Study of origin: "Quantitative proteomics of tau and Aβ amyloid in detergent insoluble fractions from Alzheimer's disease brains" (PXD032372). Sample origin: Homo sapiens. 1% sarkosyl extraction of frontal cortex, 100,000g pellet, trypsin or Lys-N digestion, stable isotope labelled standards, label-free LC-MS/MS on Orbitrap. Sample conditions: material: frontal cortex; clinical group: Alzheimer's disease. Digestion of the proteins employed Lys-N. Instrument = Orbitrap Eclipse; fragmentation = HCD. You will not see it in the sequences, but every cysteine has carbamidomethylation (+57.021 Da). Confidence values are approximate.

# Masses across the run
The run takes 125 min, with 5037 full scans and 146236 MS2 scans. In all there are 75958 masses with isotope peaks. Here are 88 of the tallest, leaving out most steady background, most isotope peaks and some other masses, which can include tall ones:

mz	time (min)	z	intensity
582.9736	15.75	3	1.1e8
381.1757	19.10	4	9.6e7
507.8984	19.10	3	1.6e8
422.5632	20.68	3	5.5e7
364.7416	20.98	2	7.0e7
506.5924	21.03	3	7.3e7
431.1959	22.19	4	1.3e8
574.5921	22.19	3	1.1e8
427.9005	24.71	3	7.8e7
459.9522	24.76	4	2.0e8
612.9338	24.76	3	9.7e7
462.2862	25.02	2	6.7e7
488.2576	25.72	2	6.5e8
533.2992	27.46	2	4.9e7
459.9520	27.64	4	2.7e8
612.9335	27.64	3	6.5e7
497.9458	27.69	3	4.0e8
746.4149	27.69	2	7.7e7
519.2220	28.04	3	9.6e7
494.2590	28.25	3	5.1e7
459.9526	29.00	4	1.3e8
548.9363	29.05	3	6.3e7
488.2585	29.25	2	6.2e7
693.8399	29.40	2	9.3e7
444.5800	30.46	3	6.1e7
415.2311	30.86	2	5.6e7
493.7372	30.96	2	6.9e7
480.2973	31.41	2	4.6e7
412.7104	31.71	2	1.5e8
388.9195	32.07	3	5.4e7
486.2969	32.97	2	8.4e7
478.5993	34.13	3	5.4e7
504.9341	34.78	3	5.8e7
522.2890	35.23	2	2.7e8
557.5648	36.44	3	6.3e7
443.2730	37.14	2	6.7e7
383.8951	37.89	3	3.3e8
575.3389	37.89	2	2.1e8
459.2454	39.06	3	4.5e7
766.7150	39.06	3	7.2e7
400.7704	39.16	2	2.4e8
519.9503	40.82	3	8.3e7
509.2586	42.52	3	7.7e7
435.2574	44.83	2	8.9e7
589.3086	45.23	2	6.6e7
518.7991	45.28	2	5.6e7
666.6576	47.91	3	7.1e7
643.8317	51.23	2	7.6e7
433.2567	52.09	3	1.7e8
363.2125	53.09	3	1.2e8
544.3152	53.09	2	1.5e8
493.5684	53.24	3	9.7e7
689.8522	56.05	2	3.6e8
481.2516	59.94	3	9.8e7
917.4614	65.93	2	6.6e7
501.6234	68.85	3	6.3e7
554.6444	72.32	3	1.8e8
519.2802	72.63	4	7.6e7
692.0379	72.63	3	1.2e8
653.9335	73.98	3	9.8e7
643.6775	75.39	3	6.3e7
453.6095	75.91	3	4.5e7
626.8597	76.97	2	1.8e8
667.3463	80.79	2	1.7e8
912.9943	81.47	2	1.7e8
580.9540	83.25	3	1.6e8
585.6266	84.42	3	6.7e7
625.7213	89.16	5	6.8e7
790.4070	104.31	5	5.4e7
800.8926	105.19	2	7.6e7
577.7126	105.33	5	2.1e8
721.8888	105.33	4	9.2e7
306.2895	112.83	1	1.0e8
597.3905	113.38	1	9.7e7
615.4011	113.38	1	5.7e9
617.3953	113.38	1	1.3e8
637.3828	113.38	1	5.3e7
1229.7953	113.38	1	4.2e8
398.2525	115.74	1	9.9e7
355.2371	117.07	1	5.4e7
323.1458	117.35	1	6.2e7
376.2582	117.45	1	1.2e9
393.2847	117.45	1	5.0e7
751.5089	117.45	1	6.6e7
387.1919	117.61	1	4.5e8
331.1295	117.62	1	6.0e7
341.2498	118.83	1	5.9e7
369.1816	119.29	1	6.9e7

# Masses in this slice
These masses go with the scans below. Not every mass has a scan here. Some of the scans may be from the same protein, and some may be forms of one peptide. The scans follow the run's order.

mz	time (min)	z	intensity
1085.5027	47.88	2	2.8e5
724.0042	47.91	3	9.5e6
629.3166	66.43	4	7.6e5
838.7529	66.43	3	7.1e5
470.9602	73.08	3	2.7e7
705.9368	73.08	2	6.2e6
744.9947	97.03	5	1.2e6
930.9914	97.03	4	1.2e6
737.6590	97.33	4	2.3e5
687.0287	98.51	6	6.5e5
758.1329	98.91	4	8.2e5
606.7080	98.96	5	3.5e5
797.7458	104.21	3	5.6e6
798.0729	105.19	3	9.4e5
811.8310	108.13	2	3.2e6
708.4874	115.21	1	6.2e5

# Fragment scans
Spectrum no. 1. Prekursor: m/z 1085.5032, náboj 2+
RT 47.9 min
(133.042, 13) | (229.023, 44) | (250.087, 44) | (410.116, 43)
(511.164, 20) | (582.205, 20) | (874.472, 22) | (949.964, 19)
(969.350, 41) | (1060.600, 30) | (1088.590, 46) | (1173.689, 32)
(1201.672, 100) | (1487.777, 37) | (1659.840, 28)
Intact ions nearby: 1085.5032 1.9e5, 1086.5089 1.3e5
Sequence: KATSRGCITIIGGGDTATCCA (prob. 90%)
From: Phosphoglycerate kinase 1 (PGK1, P00558)
Peaks accounted for: 250.087: y2 | 410.116: y3 | 511.164: y4 | 582.205: y5 | 969.350: y10 | 874.472: b8 | 1088.590: b10 | 1201.672: b11 | 1487.777: b15 | 1659.840: b17 | 1060.600: a10 | 1173.689: a11 | 133.042: immonium C(cam)

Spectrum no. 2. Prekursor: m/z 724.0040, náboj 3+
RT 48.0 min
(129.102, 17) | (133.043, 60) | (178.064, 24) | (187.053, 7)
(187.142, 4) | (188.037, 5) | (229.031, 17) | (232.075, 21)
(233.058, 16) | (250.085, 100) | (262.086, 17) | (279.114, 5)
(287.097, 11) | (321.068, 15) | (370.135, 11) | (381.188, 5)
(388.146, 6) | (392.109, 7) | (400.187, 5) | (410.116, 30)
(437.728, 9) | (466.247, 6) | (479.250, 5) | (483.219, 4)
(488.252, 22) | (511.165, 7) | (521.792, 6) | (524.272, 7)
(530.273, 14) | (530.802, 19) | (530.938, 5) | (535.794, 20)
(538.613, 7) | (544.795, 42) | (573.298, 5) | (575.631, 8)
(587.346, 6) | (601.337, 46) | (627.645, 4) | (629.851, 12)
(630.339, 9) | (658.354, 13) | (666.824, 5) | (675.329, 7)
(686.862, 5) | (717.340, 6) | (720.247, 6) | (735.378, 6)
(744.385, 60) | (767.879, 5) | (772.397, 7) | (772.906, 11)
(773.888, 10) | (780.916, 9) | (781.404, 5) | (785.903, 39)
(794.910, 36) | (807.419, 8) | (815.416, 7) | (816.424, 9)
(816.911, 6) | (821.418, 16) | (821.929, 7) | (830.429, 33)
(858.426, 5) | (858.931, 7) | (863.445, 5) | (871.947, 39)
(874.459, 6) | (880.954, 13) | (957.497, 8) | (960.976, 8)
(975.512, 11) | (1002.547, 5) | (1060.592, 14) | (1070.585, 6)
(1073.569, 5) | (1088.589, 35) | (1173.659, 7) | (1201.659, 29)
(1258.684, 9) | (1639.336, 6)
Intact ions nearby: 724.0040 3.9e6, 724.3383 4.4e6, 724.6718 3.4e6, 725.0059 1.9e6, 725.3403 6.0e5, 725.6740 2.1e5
Same neutral mass as scan 1, at another charge and at about the same time. Shared peaks include that scan's b8, b10, b11, y2, y3 and y4.
Sequence: KATSRGCITIIGGGDTATCCA (prob. 99%)
From: Phosphoglycerate kinase 1 (PGK1, P00558)
Peaks accounted for: 250.085: y2 | 410.116: y3 | 511.165: y4 | 601.337: b6 | 381.188: b7^2 | 874.459: b8 | 437.728: b8^2 | 975.512: b9 | 488.252: b9^2 | 1088.589: b10 | 544.795: b10^2 | 1201.659: b11 | 1258.684: b12 | 629.851: b12^2 | 658.354: b13^2 | 686.862: b14^2 | 744.385: b15^2 | 794.910: b16^2 | 830.429: b17^2 | 880.954: b18^2 | 960.976: b19^2 | 232.075: y2-H2O | 957.497: b9-H2O | 479.250: b9-H2O^2 | 1070.585: b10-H2O | 535.794: b10-H2O^2 | 735.378: b15-H2O^2 | 785.903: b16-H2O^2 | 821.418: b17-H2O^2 | 821.929: b17-NH3^2 | 871.947: b18-H2O^2 | 1060.592: a10 | 262.086: int TC | 287.097: int GGGD | 321.068: int CC | 133.043: immonium C(cam)

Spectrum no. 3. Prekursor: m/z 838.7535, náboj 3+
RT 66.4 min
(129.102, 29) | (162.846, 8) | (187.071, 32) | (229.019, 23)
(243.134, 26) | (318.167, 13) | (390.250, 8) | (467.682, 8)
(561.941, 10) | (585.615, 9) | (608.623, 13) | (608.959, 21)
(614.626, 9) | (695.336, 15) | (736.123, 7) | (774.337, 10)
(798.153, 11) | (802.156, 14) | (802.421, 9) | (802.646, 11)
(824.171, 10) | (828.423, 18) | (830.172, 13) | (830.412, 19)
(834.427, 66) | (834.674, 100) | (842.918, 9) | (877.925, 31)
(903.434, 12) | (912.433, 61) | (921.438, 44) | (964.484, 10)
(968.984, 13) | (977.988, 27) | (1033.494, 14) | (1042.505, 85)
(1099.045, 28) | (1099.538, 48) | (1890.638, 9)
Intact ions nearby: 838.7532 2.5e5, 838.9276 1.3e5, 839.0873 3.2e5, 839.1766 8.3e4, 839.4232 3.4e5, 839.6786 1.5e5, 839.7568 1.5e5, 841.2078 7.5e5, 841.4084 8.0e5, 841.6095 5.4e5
Sequence: KWNTEDKVSHVSTGGGASLELLEG (prob. 90%)
From: Phosphoglycerate kinase 1 (PGK1, P00558) (or a close relative)
Peaks accounted for: 318.167: y3 | 774.337: b6 | 877.925: b17^2 | 921.438: b18^2 | 977.988: b19^2 | 1042.505: b20^2 | 1099.045: b21^2 | 187.071: y2-H2O | 912.433: b18-H2O^2 | 968.984: b19-H2O^2 | 1033.494: b20-H2O^2 | 1099.538: b21^2 M+1

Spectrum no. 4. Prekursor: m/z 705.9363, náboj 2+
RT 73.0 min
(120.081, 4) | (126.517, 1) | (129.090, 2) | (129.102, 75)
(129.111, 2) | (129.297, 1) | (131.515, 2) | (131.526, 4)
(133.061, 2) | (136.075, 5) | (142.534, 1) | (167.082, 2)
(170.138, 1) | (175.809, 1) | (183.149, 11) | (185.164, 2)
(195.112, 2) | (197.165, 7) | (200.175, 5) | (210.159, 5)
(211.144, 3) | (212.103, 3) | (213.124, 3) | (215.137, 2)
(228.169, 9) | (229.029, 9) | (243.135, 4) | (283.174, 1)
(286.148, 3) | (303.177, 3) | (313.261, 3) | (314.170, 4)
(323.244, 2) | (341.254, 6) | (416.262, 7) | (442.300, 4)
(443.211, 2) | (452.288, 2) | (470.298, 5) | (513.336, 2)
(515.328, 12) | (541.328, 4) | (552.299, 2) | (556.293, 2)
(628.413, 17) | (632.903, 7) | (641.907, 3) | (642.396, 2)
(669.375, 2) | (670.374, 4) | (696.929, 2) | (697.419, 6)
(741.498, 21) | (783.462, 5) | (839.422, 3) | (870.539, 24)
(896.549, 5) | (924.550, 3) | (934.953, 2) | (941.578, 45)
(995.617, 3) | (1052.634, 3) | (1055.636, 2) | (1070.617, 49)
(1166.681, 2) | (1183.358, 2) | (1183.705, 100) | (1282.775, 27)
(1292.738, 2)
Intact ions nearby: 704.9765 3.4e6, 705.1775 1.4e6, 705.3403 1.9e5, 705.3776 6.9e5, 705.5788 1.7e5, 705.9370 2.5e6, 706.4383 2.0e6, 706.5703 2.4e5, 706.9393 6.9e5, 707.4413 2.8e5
Sequence: KVLEAELLVLRQ (prob. 99%)
From: Neurofilament light polypeptide (NEFL, P07196)
Peaks accounted for: 303.177: y2 | 416.262: y3 | 515.328: y4 | 628.413: y5 | 741.498: y6 | 870.539: y7 | 941.578: y8 | 1070.617: y9 | 1183.705: y10 | 1282.775: y11 | 228.169: b2 | 341.254: b3 | 470.298: b4 | 670.374: b6 | 783.462: b7 | 896.549: b8 | 995.617: b9 | 632.903: b11^2 | 286.148: y2-NH3 | 924.550: y8-NH3 | 1166.681: y10-NH3 | 210.159: b2-H2O | 211.144: b2-NH3 | 323.244: b3-H2O | 452.288: b4-H2O | 200.175: a2 | 313.261: a3 | 442.300: a4 | 696.929: prec-H2O^2 | 697.419: prec-NH3^2 | 215.137: int LE-CO | 243.135: int LE | 314.170: int LEA | 443.211: int LEAE

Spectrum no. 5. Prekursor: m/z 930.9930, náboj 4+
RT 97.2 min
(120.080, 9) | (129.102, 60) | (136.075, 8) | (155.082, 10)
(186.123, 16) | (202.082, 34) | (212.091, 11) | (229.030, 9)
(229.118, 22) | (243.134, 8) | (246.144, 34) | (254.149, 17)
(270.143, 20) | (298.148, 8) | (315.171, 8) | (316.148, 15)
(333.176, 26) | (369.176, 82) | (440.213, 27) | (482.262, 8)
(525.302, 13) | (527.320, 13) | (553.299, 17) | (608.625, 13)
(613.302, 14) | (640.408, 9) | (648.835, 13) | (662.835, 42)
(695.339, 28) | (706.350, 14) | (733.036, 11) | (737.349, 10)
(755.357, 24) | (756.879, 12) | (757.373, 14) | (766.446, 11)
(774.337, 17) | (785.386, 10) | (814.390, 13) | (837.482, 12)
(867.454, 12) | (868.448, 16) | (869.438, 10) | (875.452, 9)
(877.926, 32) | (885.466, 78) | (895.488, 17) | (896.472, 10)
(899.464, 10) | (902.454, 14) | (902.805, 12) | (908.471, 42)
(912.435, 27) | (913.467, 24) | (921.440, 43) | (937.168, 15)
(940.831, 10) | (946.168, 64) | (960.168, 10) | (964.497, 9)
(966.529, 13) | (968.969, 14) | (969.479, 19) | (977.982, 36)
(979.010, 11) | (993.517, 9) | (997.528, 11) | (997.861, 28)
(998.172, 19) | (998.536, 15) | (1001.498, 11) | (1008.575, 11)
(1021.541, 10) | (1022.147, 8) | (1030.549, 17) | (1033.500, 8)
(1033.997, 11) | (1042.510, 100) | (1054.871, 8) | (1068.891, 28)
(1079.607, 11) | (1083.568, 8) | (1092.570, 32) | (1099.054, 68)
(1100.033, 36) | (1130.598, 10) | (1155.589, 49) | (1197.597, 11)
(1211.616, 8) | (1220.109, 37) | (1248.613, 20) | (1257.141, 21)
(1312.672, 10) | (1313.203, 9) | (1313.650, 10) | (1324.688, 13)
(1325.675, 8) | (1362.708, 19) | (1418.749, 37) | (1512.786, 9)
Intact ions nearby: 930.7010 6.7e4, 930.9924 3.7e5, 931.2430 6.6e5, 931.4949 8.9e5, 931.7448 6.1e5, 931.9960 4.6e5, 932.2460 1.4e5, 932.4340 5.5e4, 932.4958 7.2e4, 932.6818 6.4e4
Against scan 3, this peptide measures about 1206.70 Da heavier. The peaks in common include scan 3's b6, b17^2, b18^2, b19^2, b20^2 and b21^2.
Sequence: KWNTEDKVSHVSTGGGASLELLEGKVLPGVDALSNI (prob. 99%)
From: Phosphoglycerate kinase 1 (PGK1, P00558)
Peaks accounted for: 246.144: y2 | 333.176: y3 | 885.466: y9 | 998.536: y10 | 1021.541: y31^3 | 774.337: b6 | 1001.498: b8 | 613.302: b10^2 | 662.835: b11^2 | 706.350: b12^2 | 756.879: b13^2 | 785.386: b14^2 | 877.926: b17^2 | 921.440: b18^2 | 977.982: b19^2 | 1042.510: b20^2 | 695.339: b20^3 | 1099.054: b21^2 | 733.036: b21^3 | 1155.589: b22^2 | 1220.109: b23^2 | 1248.613: b24^2 | 1312.672: b25^2 | 875.452: b25^3 | 908.471: b26^3 | 1418.749: b27^2 | 946.168: b27^3 | 997.528: b29^3 | 1030.549: b30^3 | 1068.891: b31^3 | 1092.570: b32^3 | 229.118: y2-NH3 | 315.171: y3-H2O | 316.148: y3-NH3 | 867.454: y9-H2O | 868.448: y9-NH3 | 1079.607: y11-H2O | 912.435: b18-H2O^2 | 968.969: b19-H2O^2 | 969.479: b19-NH3^2 | 1033.500: b20-H2O^2 | 1033.997: b20-NH3^2 | 1211.616: b23-NH3^2 | 155.082: int PG | 186.123: int GK | 202.082: int SN | 243.134: int LE | 254.149: int PGV | 369.176: int PGVD | 440.213: int PGVDA | 553.299: int PGVDAL | 997.861: b29^3 M+1

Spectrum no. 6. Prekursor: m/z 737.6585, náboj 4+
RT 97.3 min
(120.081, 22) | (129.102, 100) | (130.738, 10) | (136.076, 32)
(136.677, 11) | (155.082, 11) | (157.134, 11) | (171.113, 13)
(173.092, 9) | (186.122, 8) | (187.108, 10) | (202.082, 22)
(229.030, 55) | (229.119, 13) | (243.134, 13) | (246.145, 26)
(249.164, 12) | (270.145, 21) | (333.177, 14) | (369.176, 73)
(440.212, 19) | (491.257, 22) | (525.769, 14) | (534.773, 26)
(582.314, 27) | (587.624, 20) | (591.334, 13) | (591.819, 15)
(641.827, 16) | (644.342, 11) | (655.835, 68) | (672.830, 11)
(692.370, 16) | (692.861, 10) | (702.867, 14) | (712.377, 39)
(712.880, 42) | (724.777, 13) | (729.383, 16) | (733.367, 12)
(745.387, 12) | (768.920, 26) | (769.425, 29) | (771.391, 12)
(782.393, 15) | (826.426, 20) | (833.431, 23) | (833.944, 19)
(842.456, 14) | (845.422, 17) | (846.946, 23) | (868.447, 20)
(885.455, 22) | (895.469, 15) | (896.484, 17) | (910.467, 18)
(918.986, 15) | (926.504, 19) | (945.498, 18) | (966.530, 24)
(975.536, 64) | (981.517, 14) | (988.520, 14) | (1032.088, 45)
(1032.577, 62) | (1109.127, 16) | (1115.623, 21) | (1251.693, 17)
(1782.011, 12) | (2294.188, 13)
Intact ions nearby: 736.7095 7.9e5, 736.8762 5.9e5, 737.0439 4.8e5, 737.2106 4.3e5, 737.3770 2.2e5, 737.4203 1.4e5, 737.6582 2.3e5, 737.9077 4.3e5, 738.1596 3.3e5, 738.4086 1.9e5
Compared with scan 5, the neutral mass is about 773.34 Da lighter. Recurring here: scan 5's y2, y3 and y9. Shifted by that mass, divided by the ion's charge: scan 5's b17^2 to 491.257 (b11^2 here), b18^2 to 534.773 (b12^2 here), b20^2 to 655.835 (b14^2 here), b21^2 to 712.377 (b15^2 here), b22^2 to 768.920 (b16^2 here).
Sequence: KVSHVSTGGGASLELLEGKVLPGVDALSNI (prob. 90%)
From: Phosphoglycerate kinase 1 (PGK1, P00558)
Peaks accounted for: 246.145: y2 | 333.177: y3 | 885.455: y9 | 910.467: b10 | 981.517: b11 | 491.257: b11^2 | 534.773: b12^2 | 655.835: b14^2 | 712.377: b15^2 | 768.920: b16^2 | 833.431: b17^2 | 975.536: b20^2 | 1032.088: b21^2 | 1109.127: b23^2 | 1251.693: b26^2 | 229.119: y2-NH3 | 771.391: y8-NH3 | 868.447: y9-NH3 | 525.769: b12-H2O^2 | 582.314: b13-H2O^2 | 966.530: b20-H2O^2 | 369.176: int PGVD | 440.212: int PGVDA | 712.880: b15^2 M+1 | 769.425: b16^2 M+1

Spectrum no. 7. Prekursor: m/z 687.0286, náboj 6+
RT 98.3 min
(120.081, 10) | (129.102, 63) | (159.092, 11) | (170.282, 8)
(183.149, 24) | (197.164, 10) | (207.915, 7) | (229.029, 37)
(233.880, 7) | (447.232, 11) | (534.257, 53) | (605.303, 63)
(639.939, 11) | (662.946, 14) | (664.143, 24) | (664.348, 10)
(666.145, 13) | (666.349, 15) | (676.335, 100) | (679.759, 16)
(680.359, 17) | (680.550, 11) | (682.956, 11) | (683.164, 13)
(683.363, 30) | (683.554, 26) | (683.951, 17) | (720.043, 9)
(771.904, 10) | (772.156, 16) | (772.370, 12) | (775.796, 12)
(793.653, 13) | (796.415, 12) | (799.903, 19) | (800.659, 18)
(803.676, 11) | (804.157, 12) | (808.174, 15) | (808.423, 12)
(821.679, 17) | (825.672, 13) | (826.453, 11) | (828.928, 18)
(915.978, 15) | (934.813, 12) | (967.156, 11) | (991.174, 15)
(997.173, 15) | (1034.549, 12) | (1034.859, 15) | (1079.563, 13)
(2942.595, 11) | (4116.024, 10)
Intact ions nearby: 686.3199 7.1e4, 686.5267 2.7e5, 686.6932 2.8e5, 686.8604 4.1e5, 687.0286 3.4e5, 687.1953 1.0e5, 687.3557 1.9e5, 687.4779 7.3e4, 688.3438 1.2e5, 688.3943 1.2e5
Sequence: unassigned

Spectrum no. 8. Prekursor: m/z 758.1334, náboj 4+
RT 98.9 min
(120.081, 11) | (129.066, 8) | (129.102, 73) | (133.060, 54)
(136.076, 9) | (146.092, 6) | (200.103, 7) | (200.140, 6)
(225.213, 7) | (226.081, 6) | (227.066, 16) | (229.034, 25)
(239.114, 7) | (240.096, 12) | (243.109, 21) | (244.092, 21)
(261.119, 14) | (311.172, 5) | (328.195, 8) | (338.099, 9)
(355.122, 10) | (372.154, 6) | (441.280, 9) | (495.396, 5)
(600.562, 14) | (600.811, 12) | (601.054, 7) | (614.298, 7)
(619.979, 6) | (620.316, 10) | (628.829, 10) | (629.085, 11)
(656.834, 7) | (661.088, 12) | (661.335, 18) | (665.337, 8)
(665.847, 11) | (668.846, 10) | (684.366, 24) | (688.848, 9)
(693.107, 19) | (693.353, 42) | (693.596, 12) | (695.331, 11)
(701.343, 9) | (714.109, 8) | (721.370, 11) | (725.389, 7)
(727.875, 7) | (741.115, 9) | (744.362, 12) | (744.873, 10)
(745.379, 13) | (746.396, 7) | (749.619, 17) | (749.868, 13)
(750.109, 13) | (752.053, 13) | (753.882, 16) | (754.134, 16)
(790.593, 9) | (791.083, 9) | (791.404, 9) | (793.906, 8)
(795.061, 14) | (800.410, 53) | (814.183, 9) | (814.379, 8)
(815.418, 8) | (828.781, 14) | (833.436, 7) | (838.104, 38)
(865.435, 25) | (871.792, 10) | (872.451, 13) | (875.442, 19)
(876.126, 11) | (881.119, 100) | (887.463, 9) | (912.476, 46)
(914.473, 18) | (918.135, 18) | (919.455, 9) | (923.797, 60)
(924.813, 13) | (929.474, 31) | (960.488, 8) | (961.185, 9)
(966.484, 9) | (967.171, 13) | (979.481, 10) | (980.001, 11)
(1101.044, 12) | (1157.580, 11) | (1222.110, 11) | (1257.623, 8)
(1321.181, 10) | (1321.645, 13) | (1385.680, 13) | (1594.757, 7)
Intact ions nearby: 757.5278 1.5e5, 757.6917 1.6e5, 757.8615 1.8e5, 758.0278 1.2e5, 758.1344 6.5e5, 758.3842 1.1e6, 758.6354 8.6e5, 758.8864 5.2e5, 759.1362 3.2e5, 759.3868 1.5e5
Sequence: KAQLQDLN[+0.9840]DRFASFIERVHELEQQN (prob. 95%)
From: Neurofilament light polypeptide (NEFL, P07196)
Peaks accounted for: 133.060: y1 | 261.119: y2 | 200.140: b2 | 328.195: b3 | 441.280: b4 | 684.366: b6 | 912.476: b8 | 665.847: b11^2 | 744.873: b13^2 | 800.410: b20^3 | 838.104: b21^3 | 1321.181: b22^2 | 881.119: b22^3 | 923.797: b23^3 | 966.484: b24^3 | 243.109: y2-H2O | 244.092: y2-NH3 | 372.154: y3-NH3 | 688.848: y11-H2O^2 | 1222.110: y20-H2O^2 | 311.172: b3-NH3 | 656.834: b11-H2O^2 | 753.882: prec-NH3^4 | 120.081: immonium F | 745.379: b13^2 M+1 | 754.134: prec-NH3^4 M+1

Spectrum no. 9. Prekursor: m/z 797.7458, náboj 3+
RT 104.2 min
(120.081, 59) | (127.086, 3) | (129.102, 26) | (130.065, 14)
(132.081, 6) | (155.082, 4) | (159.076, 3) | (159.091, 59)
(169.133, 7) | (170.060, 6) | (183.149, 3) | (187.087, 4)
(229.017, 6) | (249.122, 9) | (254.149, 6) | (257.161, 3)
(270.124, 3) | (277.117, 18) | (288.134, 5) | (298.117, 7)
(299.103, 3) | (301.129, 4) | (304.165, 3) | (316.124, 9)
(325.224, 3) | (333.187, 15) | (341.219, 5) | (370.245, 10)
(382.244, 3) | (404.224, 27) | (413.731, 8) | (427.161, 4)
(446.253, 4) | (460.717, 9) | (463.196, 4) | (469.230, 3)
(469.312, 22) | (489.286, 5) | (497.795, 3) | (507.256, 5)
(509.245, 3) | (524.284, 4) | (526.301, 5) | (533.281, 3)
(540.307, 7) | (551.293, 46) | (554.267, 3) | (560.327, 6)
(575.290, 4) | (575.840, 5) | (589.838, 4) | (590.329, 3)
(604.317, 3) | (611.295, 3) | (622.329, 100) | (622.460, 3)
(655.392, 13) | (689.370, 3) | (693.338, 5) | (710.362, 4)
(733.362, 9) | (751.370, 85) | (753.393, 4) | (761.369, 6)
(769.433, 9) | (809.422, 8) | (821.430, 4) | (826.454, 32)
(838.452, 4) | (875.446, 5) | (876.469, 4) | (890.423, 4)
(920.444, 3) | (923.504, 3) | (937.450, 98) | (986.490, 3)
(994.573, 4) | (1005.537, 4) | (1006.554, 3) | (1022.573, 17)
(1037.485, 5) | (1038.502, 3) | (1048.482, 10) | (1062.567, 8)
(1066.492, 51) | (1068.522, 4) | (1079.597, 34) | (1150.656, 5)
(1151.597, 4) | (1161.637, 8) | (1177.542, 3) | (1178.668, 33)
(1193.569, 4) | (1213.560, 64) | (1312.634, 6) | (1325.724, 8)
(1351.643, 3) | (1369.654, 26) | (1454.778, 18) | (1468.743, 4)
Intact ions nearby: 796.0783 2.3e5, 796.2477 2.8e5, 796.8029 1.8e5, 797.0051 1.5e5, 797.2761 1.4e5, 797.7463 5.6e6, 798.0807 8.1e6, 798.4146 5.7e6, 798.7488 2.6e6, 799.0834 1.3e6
Sequence: KQIVWNGPVGVFEWEAFARGT (prob. 99%)
From: Phosphoglycerate kinase 1 (PGK1, P00558)
Peaks accounted for: 333.187: y3 | 404.224: y4 | 551.293: y5 | 622.329: y6 | 751.370: y7 | 937.450: y8 | 469.230: y8^2 | 1066.492: y9 | 1213.560: y10 | 1312.634: y11 | 1369.654: y12 | 257.161: b2 | 370.245: b3 | 469.312: b4 | 655.392: b5 | 769.433: b6 | 826.454: b7 | 413.731: b7^2 | 923.504: b8 | 1022.573: b9 | 1079.597: b10 | 540.307: b10^2 | 1178.668: b11 | 589.838: b11^2 | 1325.724: b12 | 1454.778: b13 | 159.076: y2-H2O | 533.281: y5-H2O | 604.317: y6-H2O | 733.362: y7-H2O | 460.717: y8-NH3^2 | 1048.482: y9-H2O | 1351.643: y12-H2O | 120.081: b2-H2O^2 | 809.422: b7-NH3 | 1062.567: b10-NH3 | 1161.637: b11-NH3 | 127.086: int GP-CO | 155.082: int GP | 249.122: int FE-CO | 254.149: int GPV | 277.117: int FE | 301.129: int WN | 304.165: int GVF | 341.219: int QIV | 446.253: int AFAR | 463.196: int FEW | 159.091: immonium W

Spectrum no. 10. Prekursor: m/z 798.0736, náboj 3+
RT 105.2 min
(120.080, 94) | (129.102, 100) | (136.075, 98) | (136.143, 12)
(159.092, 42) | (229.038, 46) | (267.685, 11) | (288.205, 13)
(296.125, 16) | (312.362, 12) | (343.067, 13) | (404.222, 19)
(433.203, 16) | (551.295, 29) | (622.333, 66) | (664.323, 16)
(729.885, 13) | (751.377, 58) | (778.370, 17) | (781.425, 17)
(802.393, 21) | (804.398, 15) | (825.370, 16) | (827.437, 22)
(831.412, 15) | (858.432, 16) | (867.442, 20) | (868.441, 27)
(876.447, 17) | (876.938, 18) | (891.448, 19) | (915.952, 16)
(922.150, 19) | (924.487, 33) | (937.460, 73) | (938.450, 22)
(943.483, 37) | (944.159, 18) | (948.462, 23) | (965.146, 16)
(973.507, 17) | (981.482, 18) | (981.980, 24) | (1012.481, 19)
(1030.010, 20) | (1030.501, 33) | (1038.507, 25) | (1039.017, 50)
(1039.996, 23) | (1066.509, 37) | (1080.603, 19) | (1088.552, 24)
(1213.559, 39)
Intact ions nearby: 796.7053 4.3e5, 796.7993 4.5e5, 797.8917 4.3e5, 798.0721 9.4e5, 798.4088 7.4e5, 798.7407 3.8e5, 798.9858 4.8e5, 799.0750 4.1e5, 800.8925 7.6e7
Relative to scan 9, the neutral mass is about 0.98 Da heavier. The peaks in common include scan 9's y4, y5, y6, y7, y8, y9 and y10. Shifted by that mass: scan 9's b7 to 827.437, b8 to 924.487, b10 to 1080.603.
Sequence: KQIVWN[+0.9840]GPVGVFEWEAFARGT (prob. 90%); KQ[+0.9840]IVWNGPVGVFEWEAFARGT (prob. 10%)
From: Phosphoglycerate kinase 1 (PGK1, P00558)
Fragments explained for the first candidate: 404.222: y4 | 551.295: y5 | 622.333: y6 | 751.377: y7 | 937.460: y8 | 1066.509: y9 | 1213.559: y10 | 827.437: b7 | 924.487: b8 | 1080.603: b10 | 1030.501: b18^2 | 120.080: b2-H2O^2 | 876.938: b15-H2O^2 | 159.092: immonium W

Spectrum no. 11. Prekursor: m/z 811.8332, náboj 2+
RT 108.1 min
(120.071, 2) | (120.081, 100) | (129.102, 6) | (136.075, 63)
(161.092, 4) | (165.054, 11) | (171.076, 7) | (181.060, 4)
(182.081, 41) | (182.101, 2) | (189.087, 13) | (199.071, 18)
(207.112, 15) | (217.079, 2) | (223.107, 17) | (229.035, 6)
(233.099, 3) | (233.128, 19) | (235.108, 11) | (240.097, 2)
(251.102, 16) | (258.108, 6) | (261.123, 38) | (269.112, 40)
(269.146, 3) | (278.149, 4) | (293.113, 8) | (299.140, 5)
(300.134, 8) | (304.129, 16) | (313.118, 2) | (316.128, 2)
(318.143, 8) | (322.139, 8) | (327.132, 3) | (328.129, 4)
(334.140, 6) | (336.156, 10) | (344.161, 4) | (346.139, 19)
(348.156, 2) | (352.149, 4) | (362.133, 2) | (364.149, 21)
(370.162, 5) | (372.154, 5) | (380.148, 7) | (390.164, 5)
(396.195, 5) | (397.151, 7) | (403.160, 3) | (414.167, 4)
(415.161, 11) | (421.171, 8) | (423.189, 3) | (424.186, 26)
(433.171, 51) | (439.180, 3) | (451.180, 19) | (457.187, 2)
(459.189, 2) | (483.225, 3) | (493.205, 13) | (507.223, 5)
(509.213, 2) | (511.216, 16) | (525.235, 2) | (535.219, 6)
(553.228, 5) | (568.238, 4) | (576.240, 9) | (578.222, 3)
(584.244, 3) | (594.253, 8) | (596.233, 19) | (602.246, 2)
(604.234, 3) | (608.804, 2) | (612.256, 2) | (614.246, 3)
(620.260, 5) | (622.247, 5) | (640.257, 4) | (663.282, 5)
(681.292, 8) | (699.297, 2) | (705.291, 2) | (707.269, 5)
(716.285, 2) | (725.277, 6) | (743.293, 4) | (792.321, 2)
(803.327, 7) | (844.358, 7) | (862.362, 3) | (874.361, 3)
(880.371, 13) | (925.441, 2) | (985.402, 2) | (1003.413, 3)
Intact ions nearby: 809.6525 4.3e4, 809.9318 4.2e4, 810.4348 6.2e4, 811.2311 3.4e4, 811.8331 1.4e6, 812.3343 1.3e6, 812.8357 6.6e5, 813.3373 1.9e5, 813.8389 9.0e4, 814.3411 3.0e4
Sequence: [+42.0106]-SSFSYEPYYSTSY (prob. 99%)
From: Neurofilament light polypeptide (NEFL, P07196)
Peaks accounted for: 182.081: y1 | 269.112: y2 | 370.162: y3 | 457.187: y4 | 620.260: y5 | 880.371: y7 | 217.079: b2 | 364.149: b3 | 451.180: b4 | 614.246: b5 | 743.293: b6 | 1003.413: b8 | 251.102: y2-H2O | 352.149: y3-H2O | 439.180: y4-H2O | 602.246: y5-H2O | 862.362: y7-H2O | 199.071: b2-H2O | 346.139: b3-H2O | 433.171: b4-H2O | 596.233: b5-H2O | 725.277: b6-H2O | 985.402: b8-H2O | 189.087: a2 | 336.156: a3 | 423.189: a4 | 803.327: prec-NH3^2 | 207.112: int SF-CO | 233.128: int PY-CO | 235.108: int SF | 261.123: int PY | 293.113: int YE | 299.140: int YY-CO | 304.129: int SFS-H2O | 322.139: int SFS | 327.132: int YY | 362.133: int SYE-H2O | 372.154: int YEP-H2O | 380.148: int SYE | 390.164: int YEP | 414.167: int YYS | 424.186: int PYY | 511.216: int PYYS | 553.228: int YEPY | 699.297: int PYYSTS | 120.081: immonium F | 136.075: immonium Y

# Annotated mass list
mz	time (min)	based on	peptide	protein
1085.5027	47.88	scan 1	KATSRGCITIIGGGDTATCCA	PGK1
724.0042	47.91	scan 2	KATSRGCITIIGGGDTATCCA	PGK1
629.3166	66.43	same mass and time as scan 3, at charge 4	KWNTEDKVSHVSTGGGASLELLEG	PGK1 (or a close relative)
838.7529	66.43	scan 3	KWNTEDKVSHVSTGGGASLELLEG	PGK1 (or a close relative)
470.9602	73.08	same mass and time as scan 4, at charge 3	KVLEAELLVLRQ	NEFL
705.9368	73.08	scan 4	KVLEAELLVLRQ	NEFL
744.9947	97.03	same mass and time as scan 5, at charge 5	KWNTEDKVSHVSTGGGASLELLEGKVLPGVDALSNI	PGK1
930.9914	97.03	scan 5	KWNTEDKVSHVSTGGGASLELLEGKVLPGVDALSNI	PGK1
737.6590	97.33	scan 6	KVSHVSTGGGASLELLEGKVLPGVDALSNI	PGK1
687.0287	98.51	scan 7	not assigned	-
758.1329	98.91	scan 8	KAQLQDLN[+0.9840]DRFASFIERVHELEQQN	NEFL
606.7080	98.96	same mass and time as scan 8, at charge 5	KAQLQDLN[+0.9840]DRFASFIERVHELEQQN	NEFL
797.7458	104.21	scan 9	KQIVWNGPVGVFEWEAFARGT	PGK1
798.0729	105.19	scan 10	KQIVWN[+0.9840]GPVGVFEWEAFARGT (site uncertain)	PGK1
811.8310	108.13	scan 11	[+42.0106]-SSFSYEPYYSTSY	NEFL
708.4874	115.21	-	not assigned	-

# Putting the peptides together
- Scans 1, 2, 3, 5, 6, 9 and 10: 5 peptides of Phosphoglycerate kinase 1 (PGK1, P00558). These scans cover residues 332-352 and 361-417 of its 417 residues. 1 of the peptides could also come from a close relative.
- Scans 4, 8 and 11: 3 peptides of Neurofilament light polypeptide (NEFL, P07196). These scans cover residues 2-14 and 91-127 of its 543 residues.